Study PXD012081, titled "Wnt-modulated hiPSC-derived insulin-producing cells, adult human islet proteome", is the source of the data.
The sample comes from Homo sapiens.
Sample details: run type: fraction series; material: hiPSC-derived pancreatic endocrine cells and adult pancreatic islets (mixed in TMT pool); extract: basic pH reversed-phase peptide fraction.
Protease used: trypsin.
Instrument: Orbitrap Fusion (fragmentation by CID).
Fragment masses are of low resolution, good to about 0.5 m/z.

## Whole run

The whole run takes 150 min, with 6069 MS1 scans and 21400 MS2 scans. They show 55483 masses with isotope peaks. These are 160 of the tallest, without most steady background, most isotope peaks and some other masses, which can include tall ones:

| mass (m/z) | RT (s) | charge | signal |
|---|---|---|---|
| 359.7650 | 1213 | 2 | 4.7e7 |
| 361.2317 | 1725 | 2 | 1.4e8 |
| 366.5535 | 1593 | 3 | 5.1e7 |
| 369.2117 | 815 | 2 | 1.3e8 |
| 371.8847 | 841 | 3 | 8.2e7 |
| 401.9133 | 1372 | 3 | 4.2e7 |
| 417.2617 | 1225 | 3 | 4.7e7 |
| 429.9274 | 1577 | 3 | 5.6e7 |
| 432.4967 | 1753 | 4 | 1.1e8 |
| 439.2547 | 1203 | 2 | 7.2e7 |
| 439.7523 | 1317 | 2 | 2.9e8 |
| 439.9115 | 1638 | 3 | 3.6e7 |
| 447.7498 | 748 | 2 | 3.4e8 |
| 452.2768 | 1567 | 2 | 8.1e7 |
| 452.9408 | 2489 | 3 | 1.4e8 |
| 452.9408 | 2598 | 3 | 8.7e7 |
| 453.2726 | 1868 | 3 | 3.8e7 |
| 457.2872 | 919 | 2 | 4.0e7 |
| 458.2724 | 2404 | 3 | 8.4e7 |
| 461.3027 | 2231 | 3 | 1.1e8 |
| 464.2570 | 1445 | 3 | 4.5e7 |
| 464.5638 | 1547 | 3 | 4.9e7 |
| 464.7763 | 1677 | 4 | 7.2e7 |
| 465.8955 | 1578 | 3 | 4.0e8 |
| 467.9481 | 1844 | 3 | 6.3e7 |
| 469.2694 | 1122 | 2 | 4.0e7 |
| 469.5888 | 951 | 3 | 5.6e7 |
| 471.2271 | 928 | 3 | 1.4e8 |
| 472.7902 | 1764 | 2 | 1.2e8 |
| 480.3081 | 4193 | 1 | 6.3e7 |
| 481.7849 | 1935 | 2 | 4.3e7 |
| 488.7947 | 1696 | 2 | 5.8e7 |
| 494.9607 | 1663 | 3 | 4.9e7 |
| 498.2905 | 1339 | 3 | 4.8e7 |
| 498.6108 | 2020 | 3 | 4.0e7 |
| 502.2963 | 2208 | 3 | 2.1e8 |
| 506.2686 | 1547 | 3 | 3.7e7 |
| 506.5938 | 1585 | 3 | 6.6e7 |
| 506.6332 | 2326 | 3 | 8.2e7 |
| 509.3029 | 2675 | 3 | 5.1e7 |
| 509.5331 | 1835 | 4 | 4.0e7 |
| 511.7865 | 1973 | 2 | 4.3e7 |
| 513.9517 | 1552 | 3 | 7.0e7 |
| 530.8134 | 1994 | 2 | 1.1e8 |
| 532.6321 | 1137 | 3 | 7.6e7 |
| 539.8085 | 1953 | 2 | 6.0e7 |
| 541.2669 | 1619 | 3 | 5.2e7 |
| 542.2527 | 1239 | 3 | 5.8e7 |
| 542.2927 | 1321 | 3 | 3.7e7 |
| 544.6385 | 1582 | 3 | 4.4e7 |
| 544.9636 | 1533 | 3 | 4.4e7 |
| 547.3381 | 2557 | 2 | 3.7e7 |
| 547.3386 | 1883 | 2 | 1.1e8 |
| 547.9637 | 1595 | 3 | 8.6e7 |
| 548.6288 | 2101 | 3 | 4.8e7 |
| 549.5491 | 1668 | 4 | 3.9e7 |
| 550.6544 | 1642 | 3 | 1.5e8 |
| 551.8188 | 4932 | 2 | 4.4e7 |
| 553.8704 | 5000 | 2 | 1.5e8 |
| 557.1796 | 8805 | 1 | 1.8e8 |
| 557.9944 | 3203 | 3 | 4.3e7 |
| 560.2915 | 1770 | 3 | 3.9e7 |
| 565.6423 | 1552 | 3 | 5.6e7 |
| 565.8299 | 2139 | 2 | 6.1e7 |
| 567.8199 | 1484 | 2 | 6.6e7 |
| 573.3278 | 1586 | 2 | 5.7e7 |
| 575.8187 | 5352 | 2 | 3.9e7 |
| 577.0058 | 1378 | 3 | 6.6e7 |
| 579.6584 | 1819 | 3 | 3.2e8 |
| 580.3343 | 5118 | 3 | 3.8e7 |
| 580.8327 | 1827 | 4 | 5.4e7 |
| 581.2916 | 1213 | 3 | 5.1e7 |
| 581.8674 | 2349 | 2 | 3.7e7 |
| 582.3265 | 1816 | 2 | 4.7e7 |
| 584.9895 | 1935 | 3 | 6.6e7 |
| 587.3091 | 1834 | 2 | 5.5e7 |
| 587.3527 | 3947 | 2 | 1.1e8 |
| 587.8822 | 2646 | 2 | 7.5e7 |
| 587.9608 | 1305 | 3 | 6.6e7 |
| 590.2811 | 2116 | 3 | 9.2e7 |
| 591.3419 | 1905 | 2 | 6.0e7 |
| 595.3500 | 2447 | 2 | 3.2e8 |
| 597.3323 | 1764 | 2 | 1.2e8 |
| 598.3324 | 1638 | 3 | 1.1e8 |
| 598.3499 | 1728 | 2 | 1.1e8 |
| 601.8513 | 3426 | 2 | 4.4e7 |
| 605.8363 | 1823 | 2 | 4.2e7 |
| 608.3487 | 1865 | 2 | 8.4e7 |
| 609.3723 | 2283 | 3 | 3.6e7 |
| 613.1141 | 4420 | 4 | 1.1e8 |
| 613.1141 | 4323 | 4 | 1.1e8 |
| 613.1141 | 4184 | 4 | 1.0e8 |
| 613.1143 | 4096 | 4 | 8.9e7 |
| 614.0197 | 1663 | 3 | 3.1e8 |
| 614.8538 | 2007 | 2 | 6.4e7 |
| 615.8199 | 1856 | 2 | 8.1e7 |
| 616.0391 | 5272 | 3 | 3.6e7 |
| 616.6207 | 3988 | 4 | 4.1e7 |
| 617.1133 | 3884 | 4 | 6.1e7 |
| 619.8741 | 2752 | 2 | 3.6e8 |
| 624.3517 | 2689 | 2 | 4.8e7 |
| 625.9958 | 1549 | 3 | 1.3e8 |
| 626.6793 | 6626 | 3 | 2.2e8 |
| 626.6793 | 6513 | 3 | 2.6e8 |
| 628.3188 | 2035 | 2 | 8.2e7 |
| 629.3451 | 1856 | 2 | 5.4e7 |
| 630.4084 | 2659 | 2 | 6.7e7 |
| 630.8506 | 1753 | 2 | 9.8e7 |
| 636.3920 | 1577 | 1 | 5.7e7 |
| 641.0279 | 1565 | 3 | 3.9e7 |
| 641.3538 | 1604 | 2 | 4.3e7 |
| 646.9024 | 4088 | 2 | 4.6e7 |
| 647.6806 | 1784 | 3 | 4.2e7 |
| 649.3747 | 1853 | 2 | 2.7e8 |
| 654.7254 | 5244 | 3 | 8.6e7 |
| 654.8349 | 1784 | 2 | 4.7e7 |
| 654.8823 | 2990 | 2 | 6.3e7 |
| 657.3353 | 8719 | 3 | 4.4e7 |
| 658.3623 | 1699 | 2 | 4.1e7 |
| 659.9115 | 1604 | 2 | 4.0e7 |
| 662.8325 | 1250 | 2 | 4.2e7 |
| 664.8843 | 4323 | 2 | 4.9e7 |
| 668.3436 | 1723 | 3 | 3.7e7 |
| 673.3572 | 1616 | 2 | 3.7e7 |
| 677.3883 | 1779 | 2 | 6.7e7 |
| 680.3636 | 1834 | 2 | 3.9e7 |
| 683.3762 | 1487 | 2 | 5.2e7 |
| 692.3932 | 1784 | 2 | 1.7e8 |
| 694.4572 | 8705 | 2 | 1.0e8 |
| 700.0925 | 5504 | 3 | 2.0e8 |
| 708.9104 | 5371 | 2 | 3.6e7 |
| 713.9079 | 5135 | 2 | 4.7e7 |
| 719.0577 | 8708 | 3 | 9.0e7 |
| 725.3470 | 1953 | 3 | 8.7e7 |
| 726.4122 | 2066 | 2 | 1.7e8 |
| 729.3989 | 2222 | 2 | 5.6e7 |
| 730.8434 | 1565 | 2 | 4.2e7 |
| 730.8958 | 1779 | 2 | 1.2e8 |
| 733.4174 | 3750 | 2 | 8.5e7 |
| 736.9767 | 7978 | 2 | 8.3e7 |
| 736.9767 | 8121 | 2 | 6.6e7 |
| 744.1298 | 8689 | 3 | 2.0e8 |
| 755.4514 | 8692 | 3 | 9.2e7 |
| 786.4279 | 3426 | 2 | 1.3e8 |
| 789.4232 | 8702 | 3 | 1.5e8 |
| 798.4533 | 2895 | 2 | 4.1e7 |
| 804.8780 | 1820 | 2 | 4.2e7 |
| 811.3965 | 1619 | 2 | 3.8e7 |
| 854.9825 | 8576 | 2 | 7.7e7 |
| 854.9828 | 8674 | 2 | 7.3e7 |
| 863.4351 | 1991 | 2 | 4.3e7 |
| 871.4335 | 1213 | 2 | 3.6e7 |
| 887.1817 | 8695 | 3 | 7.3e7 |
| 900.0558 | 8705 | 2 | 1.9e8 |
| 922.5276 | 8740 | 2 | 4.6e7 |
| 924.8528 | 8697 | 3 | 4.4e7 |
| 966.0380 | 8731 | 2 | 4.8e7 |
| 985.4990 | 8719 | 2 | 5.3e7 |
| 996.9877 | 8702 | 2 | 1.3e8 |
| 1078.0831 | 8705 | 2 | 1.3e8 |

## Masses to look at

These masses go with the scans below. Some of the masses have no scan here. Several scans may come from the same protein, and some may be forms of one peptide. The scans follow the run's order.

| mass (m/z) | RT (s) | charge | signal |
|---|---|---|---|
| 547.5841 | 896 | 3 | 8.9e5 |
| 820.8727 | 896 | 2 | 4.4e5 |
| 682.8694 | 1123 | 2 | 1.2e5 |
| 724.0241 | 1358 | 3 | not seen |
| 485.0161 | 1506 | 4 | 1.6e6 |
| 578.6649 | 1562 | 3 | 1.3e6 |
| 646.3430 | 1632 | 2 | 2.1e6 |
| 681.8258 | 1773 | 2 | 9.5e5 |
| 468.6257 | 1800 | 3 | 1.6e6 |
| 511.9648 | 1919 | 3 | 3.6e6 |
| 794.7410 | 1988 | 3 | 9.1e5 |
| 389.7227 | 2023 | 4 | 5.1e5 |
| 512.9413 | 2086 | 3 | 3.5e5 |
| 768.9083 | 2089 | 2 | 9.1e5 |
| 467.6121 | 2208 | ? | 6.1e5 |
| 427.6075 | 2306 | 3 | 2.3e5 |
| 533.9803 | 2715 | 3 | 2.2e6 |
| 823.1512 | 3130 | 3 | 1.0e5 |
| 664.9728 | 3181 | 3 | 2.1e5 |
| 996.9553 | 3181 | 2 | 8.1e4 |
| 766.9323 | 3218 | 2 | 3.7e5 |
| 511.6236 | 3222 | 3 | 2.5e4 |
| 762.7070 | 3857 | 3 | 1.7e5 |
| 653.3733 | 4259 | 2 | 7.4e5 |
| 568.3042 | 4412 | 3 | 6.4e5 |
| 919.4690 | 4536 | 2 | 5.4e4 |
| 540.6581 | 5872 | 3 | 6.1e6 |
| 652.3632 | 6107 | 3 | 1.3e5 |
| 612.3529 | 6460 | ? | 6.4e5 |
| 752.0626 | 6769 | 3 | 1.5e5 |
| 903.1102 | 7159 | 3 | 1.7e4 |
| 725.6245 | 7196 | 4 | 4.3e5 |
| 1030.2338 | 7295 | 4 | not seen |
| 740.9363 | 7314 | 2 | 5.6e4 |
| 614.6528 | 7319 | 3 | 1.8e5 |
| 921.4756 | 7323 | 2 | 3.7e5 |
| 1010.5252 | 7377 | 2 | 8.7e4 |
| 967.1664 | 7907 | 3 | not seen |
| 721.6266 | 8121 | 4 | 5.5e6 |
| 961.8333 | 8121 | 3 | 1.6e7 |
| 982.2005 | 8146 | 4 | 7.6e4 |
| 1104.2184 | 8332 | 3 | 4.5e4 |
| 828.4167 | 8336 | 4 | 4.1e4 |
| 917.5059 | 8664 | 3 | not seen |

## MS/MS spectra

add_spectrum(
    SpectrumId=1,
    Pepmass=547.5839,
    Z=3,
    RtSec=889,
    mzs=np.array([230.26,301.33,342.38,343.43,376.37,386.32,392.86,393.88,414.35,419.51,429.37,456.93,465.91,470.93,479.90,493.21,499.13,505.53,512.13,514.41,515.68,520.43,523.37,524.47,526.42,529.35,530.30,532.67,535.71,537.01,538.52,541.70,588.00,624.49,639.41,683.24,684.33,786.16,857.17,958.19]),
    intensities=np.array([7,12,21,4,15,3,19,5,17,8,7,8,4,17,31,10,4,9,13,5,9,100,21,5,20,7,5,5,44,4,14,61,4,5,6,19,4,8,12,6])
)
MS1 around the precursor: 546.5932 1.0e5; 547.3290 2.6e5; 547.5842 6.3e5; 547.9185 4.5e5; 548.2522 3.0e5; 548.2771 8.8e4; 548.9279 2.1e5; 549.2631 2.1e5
Best hit: [TMT6plex]-YDDM[Dioxidation]ATC[Carbamidomethyl]M[Oxidation]K[TMT6plex] (good)
Identified fragments: y1 = 376.37 | y2 = 523.37 | y3 = 683.24 | y3++ = 342.38 | y4++ = 392.86 | b4 = 786.16 | b5 = 857.17 | b5++ = 429.37 | b6 = 958.19 | b6++ = 479.90 | b6-H2O++ = 470.93 | parent-H2O+++ = 541.70 | y2 iso1 = 524.47 | y3 iso1 = 684.33

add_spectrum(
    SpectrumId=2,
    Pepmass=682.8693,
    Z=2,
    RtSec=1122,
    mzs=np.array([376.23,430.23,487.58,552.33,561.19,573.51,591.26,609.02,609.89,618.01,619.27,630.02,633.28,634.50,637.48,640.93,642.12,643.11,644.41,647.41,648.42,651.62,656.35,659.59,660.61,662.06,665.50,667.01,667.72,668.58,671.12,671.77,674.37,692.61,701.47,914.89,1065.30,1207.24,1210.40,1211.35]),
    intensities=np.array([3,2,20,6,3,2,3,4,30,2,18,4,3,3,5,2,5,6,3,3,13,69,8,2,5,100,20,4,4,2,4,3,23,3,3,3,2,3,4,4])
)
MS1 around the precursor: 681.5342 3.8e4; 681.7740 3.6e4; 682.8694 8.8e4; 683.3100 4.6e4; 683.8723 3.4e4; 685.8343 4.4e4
Best hit: none found

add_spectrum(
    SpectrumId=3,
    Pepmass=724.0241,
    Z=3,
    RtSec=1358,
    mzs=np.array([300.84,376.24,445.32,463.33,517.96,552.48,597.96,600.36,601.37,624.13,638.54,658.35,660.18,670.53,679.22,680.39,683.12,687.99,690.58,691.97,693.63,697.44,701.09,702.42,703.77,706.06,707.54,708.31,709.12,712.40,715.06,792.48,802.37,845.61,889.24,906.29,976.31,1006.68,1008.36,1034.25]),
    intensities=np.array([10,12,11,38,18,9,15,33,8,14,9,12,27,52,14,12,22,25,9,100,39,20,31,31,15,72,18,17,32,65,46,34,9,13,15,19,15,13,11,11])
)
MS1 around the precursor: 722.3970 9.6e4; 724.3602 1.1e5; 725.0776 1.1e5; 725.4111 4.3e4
Best hit: [TMT6plex]-DYNGLNQC[Carbamidomethyl]SSTTHSK[TMT6plex] (firm)
Identified fragments: y1 = 376.24 | y2 = 463.33 | y3 = 600.36 | y3++ = 300.84 | y4 = 701.09 | y5 = 802.37 | y7 = 976.31 | b4 = 679.22 | b5 = 792.48 | b6 = 906.29 | b7 = 1034.25 | b7++ = 517.96 | b8++ = 597.96 | y6 or b6-NH3 = 889.24 | y3 iso1 = 601.37

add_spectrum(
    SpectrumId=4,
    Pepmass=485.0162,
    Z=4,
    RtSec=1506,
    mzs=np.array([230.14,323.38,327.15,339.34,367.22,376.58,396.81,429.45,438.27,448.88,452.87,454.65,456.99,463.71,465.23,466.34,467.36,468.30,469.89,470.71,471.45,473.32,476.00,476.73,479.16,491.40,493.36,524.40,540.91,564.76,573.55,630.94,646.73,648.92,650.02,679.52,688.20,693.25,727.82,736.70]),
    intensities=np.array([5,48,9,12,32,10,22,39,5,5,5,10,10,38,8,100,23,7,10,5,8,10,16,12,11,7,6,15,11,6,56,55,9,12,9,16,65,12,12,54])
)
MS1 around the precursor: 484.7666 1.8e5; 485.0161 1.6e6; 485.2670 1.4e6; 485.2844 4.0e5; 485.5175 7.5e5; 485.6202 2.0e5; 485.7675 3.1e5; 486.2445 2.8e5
Best hit: [TMT6plex]-HVPNDC[Carbamidomethyl]QPDLK[TMT6plex]R (firm)
Identified fragments: y5++ = 429.45 | y6++ = 493.36 | y7++ = 573.55 | y8++ = 630.94 | y9++ = 688.20 | y10++ = 736.70 | y10+++ = 491.40 | y11+++ = 524.40 | b1 = 367.22 | b2 = 466.34 | b5++ = 396.81 | b6++ = 476.73 | b7++ = 540.91 | b9++ = 646.73 | a2 = 438.27 | y3++ or y6-H2O+++ = 323.38 | b4++ or a1 = 339.34 | b2 iso1 = 467.36

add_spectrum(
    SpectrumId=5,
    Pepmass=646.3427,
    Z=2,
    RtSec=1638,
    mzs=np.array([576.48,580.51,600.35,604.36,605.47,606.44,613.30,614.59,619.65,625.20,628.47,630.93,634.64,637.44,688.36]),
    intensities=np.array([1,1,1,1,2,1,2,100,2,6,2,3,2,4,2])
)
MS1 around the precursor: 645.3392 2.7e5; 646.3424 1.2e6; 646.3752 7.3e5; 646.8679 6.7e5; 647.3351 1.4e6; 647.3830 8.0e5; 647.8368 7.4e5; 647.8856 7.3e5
Best hit: [TMT6plex]-SYTMM[Oxidation]GK[TMT6plex] (tentative) / [TMT6plex]-SYTM[Oxidation]MGK[TMT6plex] (speculative)
Identified fragments, taking the likeliest candidate: parent-H2O++ = 637.44

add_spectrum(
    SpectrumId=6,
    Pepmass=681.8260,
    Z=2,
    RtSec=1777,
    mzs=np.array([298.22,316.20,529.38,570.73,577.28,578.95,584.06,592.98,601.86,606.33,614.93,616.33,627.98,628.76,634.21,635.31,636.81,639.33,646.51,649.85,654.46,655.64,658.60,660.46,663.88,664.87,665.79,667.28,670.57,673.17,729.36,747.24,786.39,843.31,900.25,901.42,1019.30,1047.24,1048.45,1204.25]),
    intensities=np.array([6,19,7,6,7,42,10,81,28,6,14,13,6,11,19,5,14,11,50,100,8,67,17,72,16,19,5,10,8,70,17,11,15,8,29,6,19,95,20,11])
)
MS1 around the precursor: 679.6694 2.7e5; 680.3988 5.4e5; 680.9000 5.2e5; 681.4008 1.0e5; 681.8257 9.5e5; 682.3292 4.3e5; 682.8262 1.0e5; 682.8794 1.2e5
Best hit: [TMT6plex]-NANSLGGGFHC[Carbamidomethyl] (firm)
Identified fragments: y5 = 577.28 | y6 = 634.21 | y7 = 747.24 | y10 = 1019.30 | b3 = 529.38 | b4 = 616.33 | b5 = 729.36 | b6 = 786.39 | b7 = 843.31 | b10++ = 592.98 | a1 = 316.20 | parent-H2O++ = 673.17 | y6 iso1 = 635.31

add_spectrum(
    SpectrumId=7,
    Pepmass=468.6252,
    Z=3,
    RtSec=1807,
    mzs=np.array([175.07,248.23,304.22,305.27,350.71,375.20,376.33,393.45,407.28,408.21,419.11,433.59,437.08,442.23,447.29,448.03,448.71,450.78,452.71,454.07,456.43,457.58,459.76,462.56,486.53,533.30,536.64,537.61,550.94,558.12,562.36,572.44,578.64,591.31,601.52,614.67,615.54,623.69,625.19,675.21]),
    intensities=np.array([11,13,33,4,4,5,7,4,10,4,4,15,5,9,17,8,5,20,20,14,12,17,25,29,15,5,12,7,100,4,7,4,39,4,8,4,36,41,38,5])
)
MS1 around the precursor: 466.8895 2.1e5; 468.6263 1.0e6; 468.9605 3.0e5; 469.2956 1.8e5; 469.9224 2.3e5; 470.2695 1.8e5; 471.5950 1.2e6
Best hit: [TMT6plex]-K[TMT6plex]LLSAEER (firm)
Identified fragments: y1 = 175.07 | y2 = 304.22 | y5 = 591.31 | b3++ = 407.28 | b4++ = 450.78 | b5++ = 486.53 | b6++ = 550.94 | b7++ = 615.54

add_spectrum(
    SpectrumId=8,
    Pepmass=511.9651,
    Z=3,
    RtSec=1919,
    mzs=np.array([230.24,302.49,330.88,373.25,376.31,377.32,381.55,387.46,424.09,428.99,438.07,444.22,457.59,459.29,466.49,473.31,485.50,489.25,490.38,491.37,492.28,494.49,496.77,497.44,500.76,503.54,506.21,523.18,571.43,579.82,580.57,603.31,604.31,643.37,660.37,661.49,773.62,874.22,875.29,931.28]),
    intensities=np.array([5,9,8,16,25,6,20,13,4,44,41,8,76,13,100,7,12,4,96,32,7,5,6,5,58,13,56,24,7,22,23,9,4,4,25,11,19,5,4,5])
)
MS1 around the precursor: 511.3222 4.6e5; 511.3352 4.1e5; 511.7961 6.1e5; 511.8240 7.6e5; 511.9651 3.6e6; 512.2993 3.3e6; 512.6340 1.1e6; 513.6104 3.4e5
Best hit: [TMT6plex]-H[Oxidation]YGGLTGLNK[TMT6plex] (speculative)
Identified fragments: y1 = 376.31 | y2 = 490.38 | y5++ = 381.55 | b3 = 603.31 | b5++ = 387.46 | b8++ = 523.18 | b9++ = 579.82 | y2-NH3 = 473.31 | y3++ or b3++ = 302.49 | b6-H2O++ or y6-H2O++ = 428.99 | y6++ or b6++ = 438.07 | y7++ or b7++ = 466.49 | b4 or y4 = 660.37 | parent-H2O+++ = 506.21 | y1 iso1 = 377.32 | y2 iso1 = 491.37 | b3 iso1 = 604.31

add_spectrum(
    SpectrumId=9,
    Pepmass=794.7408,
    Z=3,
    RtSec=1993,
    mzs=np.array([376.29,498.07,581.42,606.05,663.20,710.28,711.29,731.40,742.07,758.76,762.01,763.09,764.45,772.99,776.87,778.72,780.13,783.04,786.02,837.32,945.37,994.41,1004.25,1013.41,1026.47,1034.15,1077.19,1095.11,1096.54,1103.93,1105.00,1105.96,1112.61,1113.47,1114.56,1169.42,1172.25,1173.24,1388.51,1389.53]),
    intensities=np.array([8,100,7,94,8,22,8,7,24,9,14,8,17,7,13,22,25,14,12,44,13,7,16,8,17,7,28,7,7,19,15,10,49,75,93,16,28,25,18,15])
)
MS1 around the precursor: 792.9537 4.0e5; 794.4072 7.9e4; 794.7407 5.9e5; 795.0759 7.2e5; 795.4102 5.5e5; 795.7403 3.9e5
Best hit: [TMT6plex]-TYSESPYDTDC[Carbamidomethyl]TK[TMT6plex]K[TMT6plex] (firm)
Identified fragments: y1 = 376.29 | y4 = 994.41 | y4++ = 498.07 | y6++ = 606.05 | y7++ = 663.20 | y10++ = 837.32 | y12++ = 945.37 | y13++ = 1026.47 | b3 = 581.42 | b4 = 710.28 | b8 = 1172.25 | b10 = 1388.51 | b13++ = 1004.25 | b4 iso1 = 711.29 | b8 iso1 = 1173.24 | b10 iso1 = 1389.53

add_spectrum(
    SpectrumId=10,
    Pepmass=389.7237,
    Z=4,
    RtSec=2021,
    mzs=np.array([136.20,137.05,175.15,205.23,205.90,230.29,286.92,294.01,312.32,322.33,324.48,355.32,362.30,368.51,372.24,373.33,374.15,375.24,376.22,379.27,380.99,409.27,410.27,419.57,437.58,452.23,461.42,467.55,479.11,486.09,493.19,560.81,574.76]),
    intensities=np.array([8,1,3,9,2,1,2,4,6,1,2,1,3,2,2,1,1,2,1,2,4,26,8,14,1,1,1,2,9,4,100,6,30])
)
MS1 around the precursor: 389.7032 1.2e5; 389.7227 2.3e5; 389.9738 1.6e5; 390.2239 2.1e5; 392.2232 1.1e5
Best hit: [TMT6plex]-LSRPPGFYPHR (firm)
Identified fragments: y1 = 175.15 | y2 = 312.32 | y3 = 409.27 | y3++ = 205.23 | y8++ = 486.09 | b6++ = 419.57 | b7++ = 493.19 | b8++ = 574.76 | immonium Y = 136.20 | y3 iso1 = 410.27

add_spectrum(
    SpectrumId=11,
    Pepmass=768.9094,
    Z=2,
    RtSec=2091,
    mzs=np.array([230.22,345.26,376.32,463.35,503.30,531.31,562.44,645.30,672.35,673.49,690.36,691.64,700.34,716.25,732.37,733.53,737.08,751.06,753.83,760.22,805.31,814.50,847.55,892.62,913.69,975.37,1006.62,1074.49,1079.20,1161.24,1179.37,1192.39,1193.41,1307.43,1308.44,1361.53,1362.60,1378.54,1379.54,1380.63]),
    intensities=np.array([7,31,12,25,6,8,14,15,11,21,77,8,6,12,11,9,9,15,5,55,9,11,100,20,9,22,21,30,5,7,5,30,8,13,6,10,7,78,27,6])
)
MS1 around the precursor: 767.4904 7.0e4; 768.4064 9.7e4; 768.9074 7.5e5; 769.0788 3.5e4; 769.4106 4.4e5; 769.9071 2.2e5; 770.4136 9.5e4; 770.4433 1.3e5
Best hit: [TMT6plex]-DWNSDQVSK[TMT6plex] (firm)
Identified fragments: y1 = 376.32 | y2 = 463.35 | y3 = 562.44 | y4 = 690.36 | y5 = 805.31 | y6 = 892.62 | y7 = 1006.62 | y8 = 1192.39 | b1 = 345.26 | b2 = 531.31 | b3 = 645.30 | b4 = 732.37 | b5 = 847.55 | b6 = 975.37 | b7 = 1074.49 | y4-H2O = 672.35 | y4-NH3 = 673.49 | a2 = 503.30 | parent-H2O++ = 760.22 | y8 iso1 = 1193.41

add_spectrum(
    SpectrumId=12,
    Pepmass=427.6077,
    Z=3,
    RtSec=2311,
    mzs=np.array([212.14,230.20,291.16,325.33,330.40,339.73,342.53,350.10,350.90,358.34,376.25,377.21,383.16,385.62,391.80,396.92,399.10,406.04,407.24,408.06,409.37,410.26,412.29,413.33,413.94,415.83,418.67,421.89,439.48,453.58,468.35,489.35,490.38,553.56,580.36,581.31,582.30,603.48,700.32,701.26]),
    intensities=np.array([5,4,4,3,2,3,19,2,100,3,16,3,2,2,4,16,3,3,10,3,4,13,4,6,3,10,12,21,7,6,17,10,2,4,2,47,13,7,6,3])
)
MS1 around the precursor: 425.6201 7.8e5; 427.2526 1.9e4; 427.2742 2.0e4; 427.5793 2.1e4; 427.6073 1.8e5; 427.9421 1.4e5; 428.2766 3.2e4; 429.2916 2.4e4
Best hit: [TMT6plex]-THLPNIK[TMT6plex] (firm)
Identified fragments: y1 = 376.25 | y2 = 489.35 | y3 = 603.48 | y4 = 700.32 | y4++ = 350.90 | y5++ = 407.24 | b2 = 468.35 | b3 = 581.31 | b4++ = 339.73 | b5++ = 396.92 | parent-H2O+++ = 421.89 | y1 iso1 = 377.21 | y2 iso1 = 490.38 | b3 iso1 = 582.30 | y4 iso1 = 701.26

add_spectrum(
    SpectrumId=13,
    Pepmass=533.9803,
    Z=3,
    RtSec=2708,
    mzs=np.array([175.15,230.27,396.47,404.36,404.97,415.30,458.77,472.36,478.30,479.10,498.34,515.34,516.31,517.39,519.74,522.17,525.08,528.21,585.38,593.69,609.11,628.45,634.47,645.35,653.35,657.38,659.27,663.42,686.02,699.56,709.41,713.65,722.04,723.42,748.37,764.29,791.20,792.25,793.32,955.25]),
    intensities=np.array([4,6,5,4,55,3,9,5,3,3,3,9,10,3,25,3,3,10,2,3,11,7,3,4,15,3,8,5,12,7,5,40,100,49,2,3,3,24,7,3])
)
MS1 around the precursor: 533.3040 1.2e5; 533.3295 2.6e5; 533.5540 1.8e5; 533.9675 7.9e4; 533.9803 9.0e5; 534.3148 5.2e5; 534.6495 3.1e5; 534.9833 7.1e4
Best hit: [TMT6plex]-GQTFEYLK[TMT6plex]R (firm)
Identified fragments: y1 = 175.15 | y4++ = 404.97 | y8++ = 657.38 | b2 = 415.30 | b3 = 516.31 | b4 = 663.42 | b6++ = 478.30 | b8++ = 713.65 | y2-NH3 = 515.34 | y3-NH3 = 628.45 | b3-H2O = 498.34 | parent-H2O+++ = 528.21 | b3 iso1 = 517.39

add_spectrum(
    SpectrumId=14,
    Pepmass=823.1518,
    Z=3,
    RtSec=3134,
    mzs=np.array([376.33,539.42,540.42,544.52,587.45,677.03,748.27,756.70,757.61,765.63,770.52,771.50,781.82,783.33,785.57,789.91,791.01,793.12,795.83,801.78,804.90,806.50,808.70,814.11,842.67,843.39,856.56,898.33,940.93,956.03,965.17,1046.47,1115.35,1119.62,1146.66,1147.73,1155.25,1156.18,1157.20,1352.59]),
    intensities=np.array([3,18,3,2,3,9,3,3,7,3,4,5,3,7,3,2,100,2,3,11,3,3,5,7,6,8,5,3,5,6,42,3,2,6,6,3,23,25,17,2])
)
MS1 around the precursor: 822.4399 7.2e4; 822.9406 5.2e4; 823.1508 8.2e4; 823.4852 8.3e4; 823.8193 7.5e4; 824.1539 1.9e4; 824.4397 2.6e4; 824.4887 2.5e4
Best hit: [TMT6plex]-K[TMT6plex]AVVVC[Carbamidomethyl]PK[TMT6plex]DEDYK[TMT6plex] (firm)
Identified fragments: y1 = 376.33 | y2 = 539.42 | y4 = 783.33 | y7++ = 677.03 | y9++ = 806.50 | b1 = 587.45 | b3 = 757.61 | b4 = 856.56 | b8++ = 785.57 | b9++ = 843.39 | b11++ = 965.17 | y2 iso1 = 540.42

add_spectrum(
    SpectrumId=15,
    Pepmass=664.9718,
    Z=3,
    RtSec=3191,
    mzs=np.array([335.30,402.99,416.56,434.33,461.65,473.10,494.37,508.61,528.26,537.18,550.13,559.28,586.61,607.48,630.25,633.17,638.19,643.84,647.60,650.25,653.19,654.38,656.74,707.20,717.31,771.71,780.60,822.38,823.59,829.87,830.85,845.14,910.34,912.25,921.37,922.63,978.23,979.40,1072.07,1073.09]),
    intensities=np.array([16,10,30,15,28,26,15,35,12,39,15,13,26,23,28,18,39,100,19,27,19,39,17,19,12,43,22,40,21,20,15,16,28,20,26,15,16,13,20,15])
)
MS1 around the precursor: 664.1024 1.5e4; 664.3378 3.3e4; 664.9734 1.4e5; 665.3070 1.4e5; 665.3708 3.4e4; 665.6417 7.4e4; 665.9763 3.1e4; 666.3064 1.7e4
Best hit: [TMT6plex]-TYISQVC[Carbamidomethyl]DDTM[Oxidation]VC[Carbamidomethyl]R (firm)
Identified fragments: y2 = 335.30 | y3 = 434.33 | y7 = 912.25 | y8++ = 537.18 | y9++ = 586.61 | y10++ = 650.25 | b2 = 494.37 | b5 = 822.38 | b6 = 921.37 | b9++ = 656.74 | b10++ = 707.20 | b11++ = 780.60 | b12++ = 829.87 | b13++ = 910.34

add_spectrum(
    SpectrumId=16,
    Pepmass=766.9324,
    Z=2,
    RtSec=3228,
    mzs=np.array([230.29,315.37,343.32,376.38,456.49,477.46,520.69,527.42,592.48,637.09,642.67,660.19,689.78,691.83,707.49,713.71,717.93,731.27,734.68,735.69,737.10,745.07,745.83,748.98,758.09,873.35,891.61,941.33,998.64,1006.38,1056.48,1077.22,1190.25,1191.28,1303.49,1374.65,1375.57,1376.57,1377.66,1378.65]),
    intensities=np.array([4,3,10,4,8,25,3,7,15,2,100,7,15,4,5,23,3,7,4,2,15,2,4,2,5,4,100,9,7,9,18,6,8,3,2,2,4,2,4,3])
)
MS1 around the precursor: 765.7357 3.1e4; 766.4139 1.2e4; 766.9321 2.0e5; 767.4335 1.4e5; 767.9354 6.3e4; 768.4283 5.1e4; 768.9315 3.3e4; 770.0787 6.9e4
Best hit: [TMT6plex]-ILADPSDDTK[TMT6plex] (firm)
Identified fragments: y1 = 376.38 | y2 = 477.46 | y3 = 592.48 | y4 = 707.49 | y6 = 891.61 | y7 = 1006.38 | b1 = 343.32 | b2 = 456.49 | b3 = 527.42 | b4 = 642.67 | b7 = 941.33 | b8 = 1056.48 | a1 = 315.37 | parent-H2O++ = 758.09

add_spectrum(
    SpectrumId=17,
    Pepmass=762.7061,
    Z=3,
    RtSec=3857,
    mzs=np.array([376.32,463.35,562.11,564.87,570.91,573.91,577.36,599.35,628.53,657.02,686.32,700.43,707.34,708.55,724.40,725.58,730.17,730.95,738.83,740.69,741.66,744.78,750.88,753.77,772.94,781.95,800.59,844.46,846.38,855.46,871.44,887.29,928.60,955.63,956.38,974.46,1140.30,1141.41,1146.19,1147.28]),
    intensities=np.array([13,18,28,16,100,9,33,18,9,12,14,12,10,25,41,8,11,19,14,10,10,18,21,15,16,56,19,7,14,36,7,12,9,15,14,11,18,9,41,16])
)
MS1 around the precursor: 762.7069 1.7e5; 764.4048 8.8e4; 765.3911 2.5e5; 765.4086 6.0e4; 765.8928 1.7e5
Best hit: [TMT6plex]-SGPGASGGSSGDPDGFFNSK[TMT6plex] (firm)
Identified fragments: y1 = 376.32 | y2 = 463.35 | y3 = 577.36 | y4 = 724.40 | y6 = 928.60 | y8++ = 570.91 | y9++ = 628.53 | y10++ = 657.02 | y11++ = 700.43 | y15++ = 844.46 | b5 = 599.35 | b6 = 686.32 | b10 = 974.46 | b12++ = 573.91 | b15++ = 708.55 | b16++ = 781.95 | b17++ = 855.46 | b12-H2O++ = 564.87 | b17-H2O++ = 846.38 | y4 iso1 = 725.58

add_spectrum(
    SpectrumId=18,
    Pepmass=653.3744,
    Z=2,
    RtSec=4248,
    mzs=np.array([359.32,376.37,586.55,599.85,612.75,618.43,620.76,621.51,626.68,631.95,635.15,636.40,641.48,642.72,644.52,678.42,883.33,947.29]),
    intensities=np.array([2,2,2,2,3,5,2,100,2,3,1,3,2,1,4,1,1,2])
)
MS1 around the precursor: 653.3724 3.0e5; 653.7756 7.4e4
Best hit: [TMT6plex]-TNM[Oxidation]LLELAR (tentative)
Identified fragments: y3 = 359.32 | parent-H2O++ = 644.52

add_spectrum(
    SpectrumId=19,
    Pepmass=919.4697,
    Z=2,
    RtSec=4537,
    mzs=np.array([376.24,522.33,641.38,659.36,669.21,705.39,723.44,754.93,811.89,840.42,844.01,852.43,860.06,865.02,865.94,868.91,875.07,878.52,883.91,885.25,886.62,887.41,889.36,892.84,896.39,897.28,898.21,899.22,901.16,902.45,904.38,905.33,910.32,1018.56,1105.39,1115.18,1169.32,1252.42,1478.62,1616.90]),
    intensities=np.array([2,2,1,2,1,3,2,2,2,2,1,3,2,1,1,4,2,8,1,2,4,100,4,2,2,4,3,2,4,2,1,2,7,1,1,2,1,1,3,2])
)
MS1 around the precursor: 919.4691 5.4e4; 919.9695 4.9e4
Best hit: [TMT6plex]-YEFSETESM[Oxidation]LK[TMT6plex] (fair)
Identified fragments: y1 = 376.24 | y4 = 723.44 | y5 = 852.43 | b2 = 522.33 | b5 = 885.25 | y4-H2O = 705.39 | parent-H2O++ = 910.32

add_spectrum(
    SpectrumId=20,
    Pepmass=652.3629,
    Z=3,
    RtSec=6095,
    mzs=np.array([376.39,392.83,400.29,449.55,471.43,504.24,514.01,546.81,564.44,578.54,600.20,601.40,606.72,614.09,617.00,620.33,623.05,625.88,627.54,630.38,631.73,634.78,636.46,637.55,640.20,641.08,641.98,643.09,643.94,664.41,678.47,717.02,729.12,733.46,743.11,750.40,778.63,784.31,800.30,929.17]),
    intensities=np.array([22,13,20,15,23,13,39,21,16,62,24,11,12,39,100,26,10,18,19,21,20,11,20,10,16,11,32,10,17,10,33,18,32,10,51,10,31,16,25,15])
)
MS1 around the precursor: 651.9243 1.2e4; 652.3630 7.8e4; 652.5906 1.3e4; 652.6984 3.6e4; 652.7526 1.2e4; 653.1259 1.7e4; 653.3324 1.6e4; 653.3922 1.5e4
Best hit: [TMT6plex]-RLTAIIEEAEEAPGAR (firm)
Identified fragments: y4 = 400.29 | y6 = 600.20 | y8 = 800.30 | y9 = 929.17 | b5 = 784.31 | b5++ = 392.83 | b6++ = 449.55 | b7++ = 514.01 | b8++ = 578.54 | b9++ = 614.09 | b11++ = 743.11 | b12++ = 778.63 | y13++ or b10++ = 678.47 | y7 or y14++ = 729.12

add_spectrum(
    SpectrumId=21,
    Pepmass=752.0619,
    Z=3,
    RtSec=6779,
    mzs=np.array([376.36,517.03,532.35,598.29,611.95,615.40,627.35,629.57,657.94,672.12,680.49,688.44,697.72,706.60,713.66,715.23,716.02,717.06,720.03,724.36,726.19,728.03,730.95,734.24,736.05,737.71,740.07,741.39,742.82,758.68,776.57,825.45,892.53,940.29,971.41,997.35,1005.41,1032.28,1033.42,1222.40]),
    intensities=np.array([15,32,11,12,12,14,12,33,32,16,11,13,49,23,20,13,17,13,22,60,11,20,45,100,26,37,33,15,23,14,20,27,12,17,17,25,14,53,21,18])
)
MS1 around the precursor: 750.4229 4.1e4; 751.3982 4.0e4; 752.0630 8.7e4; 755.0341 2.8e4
Best hit: [TMT6plex]-APSIVQDGPQPSSGLEGMVR (good)
Identified fragments: y10 = 1032.28 | y10++ = 517.03 | y12++ = 629.57 | y13++ = 657.94 | y14++ = 715.23 | b4 = 598.29 | b6 = 825.45 | b7 = 940.29 | b8 = 997.35 | b10 = 1222.40 | b10++ = 611.95 | y10 iso1 = 1033.42

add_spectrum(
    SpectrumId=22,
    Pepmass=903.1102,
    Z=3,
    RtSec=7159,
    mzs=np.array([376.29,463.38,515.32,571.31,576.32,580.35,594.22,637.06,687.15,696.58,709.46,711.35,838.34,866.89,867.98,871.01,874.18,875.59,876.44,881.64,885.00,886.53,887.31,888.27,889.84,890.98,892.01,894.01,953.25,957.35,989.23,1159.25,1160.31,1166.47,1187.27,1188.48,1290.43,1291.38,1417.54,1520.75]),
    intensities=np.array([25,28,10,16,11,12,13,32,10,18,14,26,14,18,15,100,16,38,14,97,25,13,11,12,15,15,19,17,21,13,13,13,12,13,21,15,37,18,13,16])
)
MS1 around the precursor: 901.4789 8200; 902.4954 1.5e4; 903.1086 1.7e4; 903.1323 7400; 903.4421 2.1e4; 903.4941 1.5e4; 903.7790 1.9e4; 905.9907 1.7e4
Best hit: [TMT6plex]-LGDPVYDSTITESM[Oxidation]DDM[Oxidation]LSK[TMT6plex] (firm)
Identified fragments: y1 = 376.29 | y2 = 463.38 | y3 = 576.32 | y5 = 838.34 | y6 = 953.25 | y8 = 1187.27 | y10 = 1417.54 | y10++ = 709.46 | b3 = 515.32 | b5 = 711.35 | b6 = 874.18 | b7 = 989.23 | b10 = 1290.43 | b11++ = 696.58 | b12 = 1520.75 | b19++ = 1166.47 | b10-H2O++ = 637.06 | b11-H2O++ = 687.15 | b4-H2O or y8++ = 594.22 | b10 iso1 = 1291.38

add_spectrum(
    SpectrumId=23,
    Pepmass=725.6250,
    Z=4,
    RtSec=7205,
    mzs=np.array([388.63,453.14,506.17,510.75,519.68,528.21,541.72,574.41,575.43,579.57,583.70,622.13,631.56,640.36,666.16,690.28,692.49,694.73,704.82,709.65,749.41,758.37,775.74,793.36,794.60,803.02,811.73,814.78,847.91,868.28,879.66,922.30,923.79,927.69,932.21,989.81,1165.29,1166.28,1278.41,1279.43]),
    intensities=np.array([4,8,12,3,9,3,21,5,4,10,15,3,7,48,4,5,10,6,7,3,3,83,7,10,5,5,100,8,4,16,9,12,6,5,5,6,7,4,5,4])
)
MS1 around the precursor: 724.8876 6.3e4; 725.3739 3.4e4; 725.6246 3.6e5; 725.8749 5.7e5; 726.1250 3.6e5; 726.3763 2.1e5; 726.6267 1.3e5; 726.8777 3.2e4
Best hit: [TMT6plex]-YADLTEDQLP[Oxidation]SC[Carbamidomethyl]ESLK[TMT6plex]DTIAR (fair)
Identified fragments: y12++ = 811.73 | y13++ = 868.28 | b4 = 692.49 | b5 = 793.36 | b6 = 922.30 | b8 = 1165.29 | b9 = 1278.41 | b8 iso1 = 1166.28 | b9 iso1 = 1279.43

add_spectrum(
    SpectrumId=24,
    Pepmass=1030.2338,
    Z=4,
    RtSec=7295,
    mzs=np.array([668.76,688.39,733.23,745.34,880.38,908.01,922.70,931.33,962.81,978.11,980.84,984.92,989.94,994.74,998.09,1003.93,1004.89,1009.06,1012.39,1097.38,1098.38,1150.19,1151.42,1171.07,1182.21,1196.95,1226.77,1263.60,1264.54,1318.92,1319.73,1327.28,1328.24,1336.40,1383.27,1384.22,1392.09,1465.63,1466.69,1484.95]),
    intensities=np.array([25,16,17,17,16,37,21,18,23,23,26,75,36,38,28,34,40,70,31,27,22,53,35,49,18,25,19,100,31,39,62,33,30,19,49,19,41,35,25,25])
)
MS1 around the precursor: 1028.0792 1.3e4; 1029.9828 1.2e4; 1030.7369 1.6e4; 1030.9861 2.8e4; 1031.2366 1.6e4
Best hit: [TMT6plex]-N[Deamidated]QSQGYNQWQQGQFWGQK[TMT6plex]PWSQHYHQGYY (tentative) / [TMT6plex]-NQSQ[Deamidated]GYNQWQQGQFWGQK[TMT6plex]PWSQHYHQGYY (speculative) / [TMT6plex]-NQ[Deamidated]SQGYNQWQQGQFWGQK[TMT6plex]PWSQHYHQGYY (speculative)
Identified fragments, taking the likeliest candidate: y9 = 1182.21 | y11 = 1465.63 | y11++ = 733.23 | y14++ = 1004.89 | y15++ = 1097.38 | y16++ = 1171.07 | y18++ = 1263.60 | y20++ = 1392.09 | y21++ = 1484.95 | y21+++ = 989.94 | b5 = 745.34 | b6 = 908.01 | b8 = 1150.19 | b9 = 1336.40 | b9++ = 668.76 | b14++ = 962.81 | b25+++ = 1196.95 | y19++ or b18++ = 1327.28 | y11 iso1 = 1466.69

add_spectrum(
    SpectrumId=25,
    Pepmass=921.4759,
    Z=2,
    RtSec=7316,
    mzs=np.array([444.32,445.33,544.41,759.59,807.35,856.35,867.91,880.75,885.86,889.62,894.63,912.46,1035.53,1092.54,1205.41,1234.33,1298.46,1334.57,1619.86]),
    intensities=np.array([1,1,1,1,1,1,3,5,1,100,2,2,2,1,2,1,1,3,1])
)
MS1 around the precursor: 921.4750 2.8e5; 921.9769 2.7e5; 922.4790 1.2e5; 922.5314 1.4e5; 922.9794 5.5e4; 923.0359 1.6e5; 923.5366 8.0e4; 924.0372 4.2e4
Best hit: [TMT6plex]-SQVTNYLGIEWM[Oxidation]R (good)
Identified fragments: b7 = 1035.53 | b8 = 1092.54 | b10 = 1334.57 | a6 = 894.63

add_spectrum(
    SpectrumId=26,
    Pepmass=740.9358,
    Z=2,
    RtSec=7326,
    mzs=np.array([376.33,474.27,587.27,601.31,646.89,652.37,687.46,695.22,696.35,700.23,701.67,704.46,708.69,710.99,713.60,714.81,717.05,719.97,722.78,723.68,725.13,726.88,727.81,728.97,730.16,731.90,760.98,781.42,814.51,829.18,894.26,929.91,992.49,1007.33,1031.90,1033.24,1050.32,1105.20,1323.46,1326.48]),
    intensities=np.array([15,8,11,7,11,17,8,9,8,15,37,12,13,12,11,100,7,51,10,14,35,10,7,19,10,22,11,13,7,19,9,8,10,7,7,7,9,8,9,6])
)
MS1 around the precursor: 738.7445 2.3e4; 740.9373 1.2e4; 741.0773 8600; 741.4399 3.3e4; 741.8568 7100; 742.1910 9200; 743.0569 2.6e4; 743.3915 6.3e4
Best hit: [TMT6plex]-DELIEYIK[TMT6plex] (firm)
Identified fragments: y1 = 376.33 | y3 = 652.37 | y4 = 781.42 | y5 = 894.26 | b2 = 474.27 | b3 = 587.27 | b4 = 700.23 | b5 = 829.18 | b6 = 992.49 | parent-H2O++ = 731.90

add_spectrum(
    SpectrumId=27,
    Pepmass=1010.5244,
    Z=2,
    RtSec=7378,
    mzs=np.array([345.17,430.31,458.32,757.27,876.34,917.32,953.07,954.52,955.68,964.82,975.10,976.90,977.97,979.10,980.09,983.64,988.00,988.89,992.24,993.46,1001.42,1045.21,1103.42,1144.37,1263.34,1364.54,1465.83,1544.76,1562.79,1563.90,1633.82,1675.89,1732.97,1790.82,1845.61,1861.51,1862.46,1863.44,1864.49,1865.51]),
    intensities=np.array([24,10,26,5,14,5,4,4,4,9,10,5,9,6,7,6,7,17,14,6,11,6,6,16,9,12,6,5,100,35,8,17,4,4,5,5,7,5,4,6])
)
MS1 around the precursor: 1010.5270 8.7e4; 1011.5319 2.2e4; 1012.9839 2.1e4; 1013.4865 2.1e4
Best hit: [TMT6plex]-DIPTTC[Carbamidomethyl]QVSC[Carbamidomethyl]LEVLR (firm)
Identified fragments: y7 = 876.34 | y8 = 975.10 | y9 = 1103.42 | y10 = 1263.34 | y11 = 1364.54 | y12 = 1465.83 | y13 = 1562.79 | y14 = 1675.89 | b1 = 345.17 | b2 = 458.32 | b5 = 757.27 | b6 = 917.32 | b7 = 1045.21 | b8 = 1144.37 | b12 = 1633.82 | b13 = 1732.97 | b14 = 1845.61 | y13-H2O = 1544.76 | a2 = 430.31 | parent-H2O++ = 1001.42 | y13 iso1 = 1563.90

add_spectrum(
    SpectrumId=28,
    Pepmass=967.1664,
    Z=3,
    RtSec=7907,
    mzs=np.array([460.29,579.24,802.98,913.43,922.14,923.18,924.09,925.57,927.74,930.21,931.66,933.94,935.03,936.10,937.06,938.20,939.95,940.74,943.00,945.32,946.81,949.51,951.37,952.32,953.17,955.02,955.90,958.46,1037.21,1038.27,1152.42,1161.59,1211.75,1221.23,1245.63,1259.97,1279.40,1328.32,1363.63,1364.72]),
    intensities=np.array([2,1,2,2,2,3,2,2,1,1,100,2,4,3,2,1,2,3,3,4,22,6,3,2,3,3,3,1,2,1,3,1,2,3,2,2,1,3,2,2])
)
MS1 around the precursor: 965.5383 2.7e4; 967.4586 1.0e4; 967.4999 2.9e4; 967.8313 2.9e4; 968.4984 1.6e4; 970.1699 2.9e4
Best hit: no peptide assigned

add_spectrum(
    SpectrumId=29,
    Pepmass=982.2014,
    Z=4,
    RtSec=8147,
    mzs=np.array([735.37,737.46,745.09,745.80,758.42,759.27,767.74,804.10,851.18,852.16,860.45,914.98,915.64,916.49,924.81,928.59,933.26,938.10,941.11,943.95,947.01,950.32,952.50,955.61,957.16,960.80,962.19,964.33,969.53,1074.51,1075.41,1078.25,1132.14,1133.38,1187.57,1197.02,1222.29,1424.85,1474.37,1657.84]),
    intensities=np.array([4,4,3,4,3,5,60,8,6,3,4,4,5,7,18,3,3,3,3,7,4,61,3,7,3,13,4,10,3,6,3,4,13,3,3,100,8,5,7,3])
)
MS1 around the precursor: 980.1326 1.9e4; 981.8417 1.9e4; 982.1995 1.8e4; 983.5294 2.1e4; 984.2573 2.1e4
Best hit: [TMT6plex]-GGYYYYHN[Deamidated]LETQEGGWDEPPNFVQNSM[Oxidation]QLSR (tentative) / [TMT6plex]-GGYYYYHNLETQEGGWDEPPNFVQNSM[Oxidation]QLSR with an M+1 precursor (speculative)
Identified fragments, taking the likeliest candidate: y7 = 851.18 | y9 = 1078.25 | y13++ = 767.74 | b10++ = 745.80 | b12++ = 860.45 | b13++ = 924.81 | b17++ = 1132.14 | b18++ = 1197.02 | y8-NH3 = 962.19 | y7 iso1 = 852.16

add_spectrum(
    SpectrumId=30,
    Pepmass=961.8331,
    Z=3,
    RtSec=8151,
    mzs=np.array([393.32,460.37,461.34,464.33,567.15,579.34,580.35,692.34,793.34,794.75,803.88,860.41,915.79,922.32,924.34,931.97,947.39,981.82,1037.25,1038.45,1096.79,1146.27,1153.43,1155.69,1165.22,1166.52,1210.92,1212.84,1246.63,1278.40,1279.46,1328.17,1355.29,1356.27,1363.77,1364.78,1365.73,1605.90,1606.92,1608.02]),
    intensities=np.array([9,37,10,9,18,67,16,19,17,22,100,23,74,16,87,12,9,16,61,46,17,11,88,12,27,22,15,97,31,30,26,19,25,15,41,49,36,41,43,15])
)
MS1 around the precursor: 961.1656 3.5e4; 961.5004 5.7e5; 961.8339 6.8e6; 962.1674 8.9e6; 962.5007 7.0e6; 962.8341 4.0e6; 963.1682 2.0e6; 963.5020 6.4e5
Best hit: [TMT6plex]-YADLTEDQLPSC[Carbamidomethyl]ESLK[TMT6plex]DTIAR (firm)
Identified fragments: y4 = 460.37 | y8++ = 567.15 | y12 = 1605.90 | y12++ = 803.88 | y13++ = 860.41 | y14++ = 924.34 | y15++ = 981.82 | y17++ = 1096.79 | y18++ = 1153.43 | y19++ = 1210.92 | y20++ = 1246.63 | b1 = 393.32 | b2 = 464.33 | b3 = 579.34 | b4 = 692.34 | b5 = 793.34 | b6 = 922.32 | b9 = 1278.40 | b17++ = 1212.84 | b20++ = 1355.29 | b16-H2O++ = 1146.27 | b7 or y16-H2O++ = 1037.25 | y4 iso1 = 461.34 | b3 iso1 = 580.35 | b9 iso1 = 1279.46 | y12 iso1 = 1606.92

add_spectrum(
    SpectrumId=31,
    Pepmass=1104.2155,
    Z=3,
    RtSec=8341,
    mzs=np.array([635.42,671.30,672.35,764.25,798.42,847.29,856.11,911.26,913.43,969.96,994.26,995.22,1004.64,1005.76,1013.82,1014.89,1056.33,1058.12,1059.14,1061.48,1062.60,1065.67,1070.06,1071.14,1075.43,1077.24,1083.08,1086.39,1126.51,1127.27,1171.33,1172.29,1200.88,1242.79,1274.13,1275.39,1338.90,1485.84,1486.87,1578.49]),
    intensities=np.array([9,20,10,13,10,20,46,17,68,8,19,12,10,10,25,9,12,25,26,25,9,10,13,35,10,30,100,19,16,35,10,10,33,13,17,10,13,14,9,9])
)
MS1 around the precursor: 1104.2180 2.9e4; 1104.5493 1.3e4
Best hit: [TMT6plex]-RAVDFQEAQSYADDNSLLFM[Oxidation]ETSAK[TMT6plex] (firm)
Identified fragments: y4 = 635.42 | y5 = 764.25 | y6 = 911.26 | y8 = 1171.33 | y11 = 1485.84 | y17++ = 1083.08 | b4 = 671.30 | b7 = 1075.43 | b12++ = 798.42 | b13++ = 856.11 | b14++ = 913.43 | b16++ = 1013.82 | b18++ = 1127.27 | b19++ = 1200.88 | b20++ = 1274.13 | b21++ = 1338.90 | b17-H2O++ = 1061.48 | b4 iso1 = 672.35 | y11 iso1 = 1486.87

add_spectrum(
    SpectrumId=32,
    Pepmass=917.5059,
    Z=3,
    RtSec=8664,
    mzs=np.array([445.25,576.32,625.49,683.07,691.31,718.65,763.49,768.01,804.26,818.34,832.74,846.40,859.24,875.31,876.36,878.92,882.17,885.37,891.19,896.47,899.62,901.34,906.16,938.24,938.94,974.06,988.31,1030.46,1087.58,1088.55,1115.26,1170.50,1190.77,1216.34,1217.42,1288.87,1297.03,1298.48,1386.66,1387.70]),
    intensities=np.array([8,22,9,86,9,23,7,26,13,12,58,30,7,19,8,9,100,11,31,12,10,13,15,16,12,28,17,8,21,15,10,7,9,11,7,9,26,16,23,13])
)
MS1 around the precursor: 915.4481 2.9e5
Best hit: [TMT6plex]-YQLEK[TMT6plex]EDAVEVLAIDNTSVR (firm)
Identified fragments: y5 = 576.32 | y6 = 691.31 | y7 = 804.26 | y8 = 875.31 | y9 = 988.31 | y10 = 1087.58 | y11 = 1216.34 | y13 = 1386.66 | b4 = 763.49 | b6++ = 625.49 | b7++ = 683.07 | b8++ = 718.65 | b9++ = 768.01 | b10++ = 832.74 | b11++ = 882.17 | b12++ = 938.24 | b13++ = 974.06 | b14++ = 1030.46 | b19++ = 1288.87 | y19-H2O++ = 1170.50 | y8 iso1 = 876.36 | y10 iso1 = 1088.55 | y11 iso1 = 1217.42 | y13 iso1 = 1387.70

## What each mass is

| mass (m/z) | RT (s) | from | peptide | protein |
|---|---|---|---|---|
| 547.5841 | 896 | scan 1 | [TMT6plex]-YDDM[Dioxidation]ATC[Carbamidomethyl]M[Oxidation]K[TMT6plex] | YWHAQ |
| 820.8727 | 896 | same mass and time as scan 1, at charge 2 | [TMT6plex]-YDDM[Dioxidation]ATC[Carbamidomethyl]M[Oxidation]K[TMT6plex] | YWHAQ |
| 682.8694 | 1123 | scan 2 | unlabelled | - |
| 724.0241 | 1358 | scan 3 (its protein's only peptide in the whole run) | [TMT6plex]-DYNGLNQC[Carbamidomethyl]SSTTHSK[TMT6plex] | ZNF195 (rests on one peptide) |
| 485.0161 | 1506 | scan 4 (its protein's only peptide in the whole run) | [TMT6plex]-HVPNDC[Carbamidomethyl]QPDLK[TMT6plex]R | CHN2 (rests on one peptide) |
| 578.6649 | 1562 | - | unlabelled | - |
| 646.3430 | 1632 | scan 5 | [TMT6plex]-SYTMM[Oxidation]GK[TMT6plex] (only a guess) | KIF1A (or a close relative), if the peptide is right |
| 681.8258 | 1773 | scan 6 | [TMT6plex]-NANSLGGGFHC[Carbamidomethyl] | GATM |
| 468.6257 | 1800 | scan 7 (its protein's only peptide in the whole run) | [TMT6plex]-K[TMT6plex]LLSAEER | SEPTIN5 (rests on one peptide) |
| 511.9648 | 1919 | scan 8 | [TMT6plex]-H[Oxidation]YGGLTGLNK[TMT6plex] (only a guess) | PGAM1 (or a close relative), if the peptide is right |
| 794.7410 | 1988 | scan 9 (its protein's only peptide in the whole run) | [TMT6plex]-TYSESPYDTDC[Carbamidomethyl]TK[TMT6plex]K[TMT6plex] | CCDC186 (rests on one peptide) |
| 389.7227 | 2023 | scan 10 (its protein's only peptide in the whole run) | [TMT6plex]-LSRPPGFYPHR | ANKZF1 (rests on one peptide) |
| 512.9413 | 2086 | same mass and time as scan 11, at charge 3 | [TMT6plex]-DWNSDQVSK[TMT6plex] | CELA2B |
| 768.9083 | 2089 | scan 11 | [TMT6plex]-DWNSDQVSK[TMT6plex] | CELA2B |
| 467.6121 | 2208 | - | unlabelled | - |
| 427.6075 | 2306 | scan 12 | [TMT6plex]-THLPNIK[TMT6plex] | FBXL20 |
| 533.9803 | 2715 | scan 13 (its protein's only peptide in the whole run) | [TMT6plex]-GQTFEYLK[TMT6plex]R | LMAN2L (rests on one peptide) |
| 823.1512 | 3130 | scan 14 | [TMT6plex]-K[TMT6plex]AVVVC[Carbamidomethyl]PK[TMT6plex]DEDYK[TMT6plex] | HNRNPU |
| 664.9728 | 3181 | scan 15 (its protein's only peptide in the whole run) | [TMT6plex]-TYISQVC[Carbamidomethyl]DDTM[Oxidation]VC[Carbamidomethyl]R | ARMCX1 (rests on one peptide) |
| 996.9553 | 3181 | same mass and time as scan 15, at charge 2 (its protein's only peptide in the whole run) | [TMT6plex]-TYISQVC[Carbamidomethyl]DDTM[Oxidation]VC[Carbamidomethyl]R | ARMCX1 (rests on one peptide) |
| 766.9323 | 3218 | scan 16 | [TMT6plex]-ILADPSDDTK[TMT6plex] | EPPK1 |
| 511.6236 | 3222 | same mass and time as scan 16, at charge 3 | [TMT6plex]-ILADPSDDTK[TMT6plex] | EPPK1 |
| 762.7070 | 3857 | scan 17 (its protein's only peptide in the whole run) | [TMT6plex]-SGPGASGGSSGDPDGFFNSK[TMT6plex] | EFNB1 (rests on one peptide) |
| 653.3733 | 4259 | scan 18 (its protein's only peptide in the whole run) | [TMT6plex]-TNM[Oxidation]LLELAR (uncertain) | RNF181, if the peptide is right (rests on one peptide) |
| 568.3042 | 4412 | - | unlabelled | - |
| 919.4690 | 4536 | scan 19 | [TMT6plex]-YEFSETESM[Oxidation]LK[TMT6plex] (uncertain) | LTA4H, if the peptide is right |
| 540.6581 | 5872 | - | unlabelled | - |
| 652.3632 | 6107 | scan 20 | [TMT6plex]-RLTAIIEEAEEAPGAR | EPPK1 |
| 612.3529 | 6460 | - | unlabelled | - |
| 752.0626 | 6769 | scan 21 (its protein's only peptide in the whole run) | [TMT6plex]-APSIVQDGPQPSSGLEGMVR | FARP2 (rests on one peptide) |
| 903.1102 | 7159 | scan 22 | [TMT6plex]-LGDPVYDSTITESM[Oxidation]DDM[Oxidation]LSK[TMT6plex] | GGT7 |
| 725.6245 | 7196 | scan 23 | [TMT6plex]-YADLTEDQLP[Oxidation]SC[Carbamidomethyl]ESLK[TMT6plex]DTIAR (uncertain) | PGAM1, if the peptide is right |
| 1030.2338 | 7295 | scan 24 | [TMT6plex]-N[Deamidated]QSQGYNQWQQGQFWGQK[TMT6plex]PWSQHYHQGYY (site uncertain) | HNRNPU |
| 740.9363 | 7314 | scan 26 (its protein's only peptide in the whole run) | [TMT6plex]-DELIEYIK[TMT6plex] | CCDC91 (rests on one peptide) |
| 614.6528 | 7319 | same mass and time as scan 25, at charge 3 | [TMT6plex]-SQVTNYLGIEWM[Oxidation]R | GATM |
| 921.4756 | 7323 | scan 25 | [TMT6plex]-SQVTNYLGIEWM[Oxidation]R | GATM |
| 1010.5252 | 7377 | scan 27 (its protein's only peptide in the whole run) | [TMT6plex]-DIPTTC[Carbamidomethyl]QVSC[Carbamidomethyl]LEVLR | RIC8B (rests on one peptide) |
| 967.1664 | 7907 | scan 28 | unlabelled | - |
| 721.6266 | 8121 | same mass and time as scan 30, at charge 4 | [TMT6plex]-YADLTEDQLPSC[Carbamidomethyl]ESLK[TMT6plex]DTIAR | PGAM1 |
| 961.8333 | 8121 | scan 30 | [TMT6plex]-YADLTEDQLPSC[Carbamidomethyl]ESLK[TMT6plex]DTIAR | PGAM1 |
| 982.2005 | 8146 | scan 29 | [TMT6plex]-GGYYYYHN[Deamidated]LETQEGGWDEPPNFVQNSM[Oxidation]QLSR (only a guess) | IQGAP1, if the peptide is right |
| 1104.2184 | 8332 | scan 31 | [TMT6plex]-RAVDFQEAQSYADDNSLLFM[Oxidation]ETSAK[TMT6plex] | RAB5A |
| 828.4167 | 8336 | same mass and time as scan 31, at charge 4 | [TMT6plex]-RAVDFQEAQSYADDNSLLFM[Oxidation]ETSAK[TMT6plex] | RAB5A |
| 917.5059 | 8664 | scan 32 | [TMT6plex]-YQLEK[TMT6plex]EDAVEVLAIDNTSVR | MMUT |

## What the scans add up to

- Scans 6 and 25: 2 peptides of Glycine amidinotransferase, mitochondrial (GATM, P50440). These scans cover residues 270-282 and 397-407 of its 423 residues.
- Scans 14 and 24: 2 peptides of Heterogeneous nuclear ribonucleoprotein U (HNRNPU, Q00839). These scans cover residues 602-614 and 797-825 of its 825 residues.
- Scans 16 and 20: 2 peptides of Epiplakin (EPPK1, P58107). These scans cover residues 1717-1726 and 2570-2585 of its 5088 residues.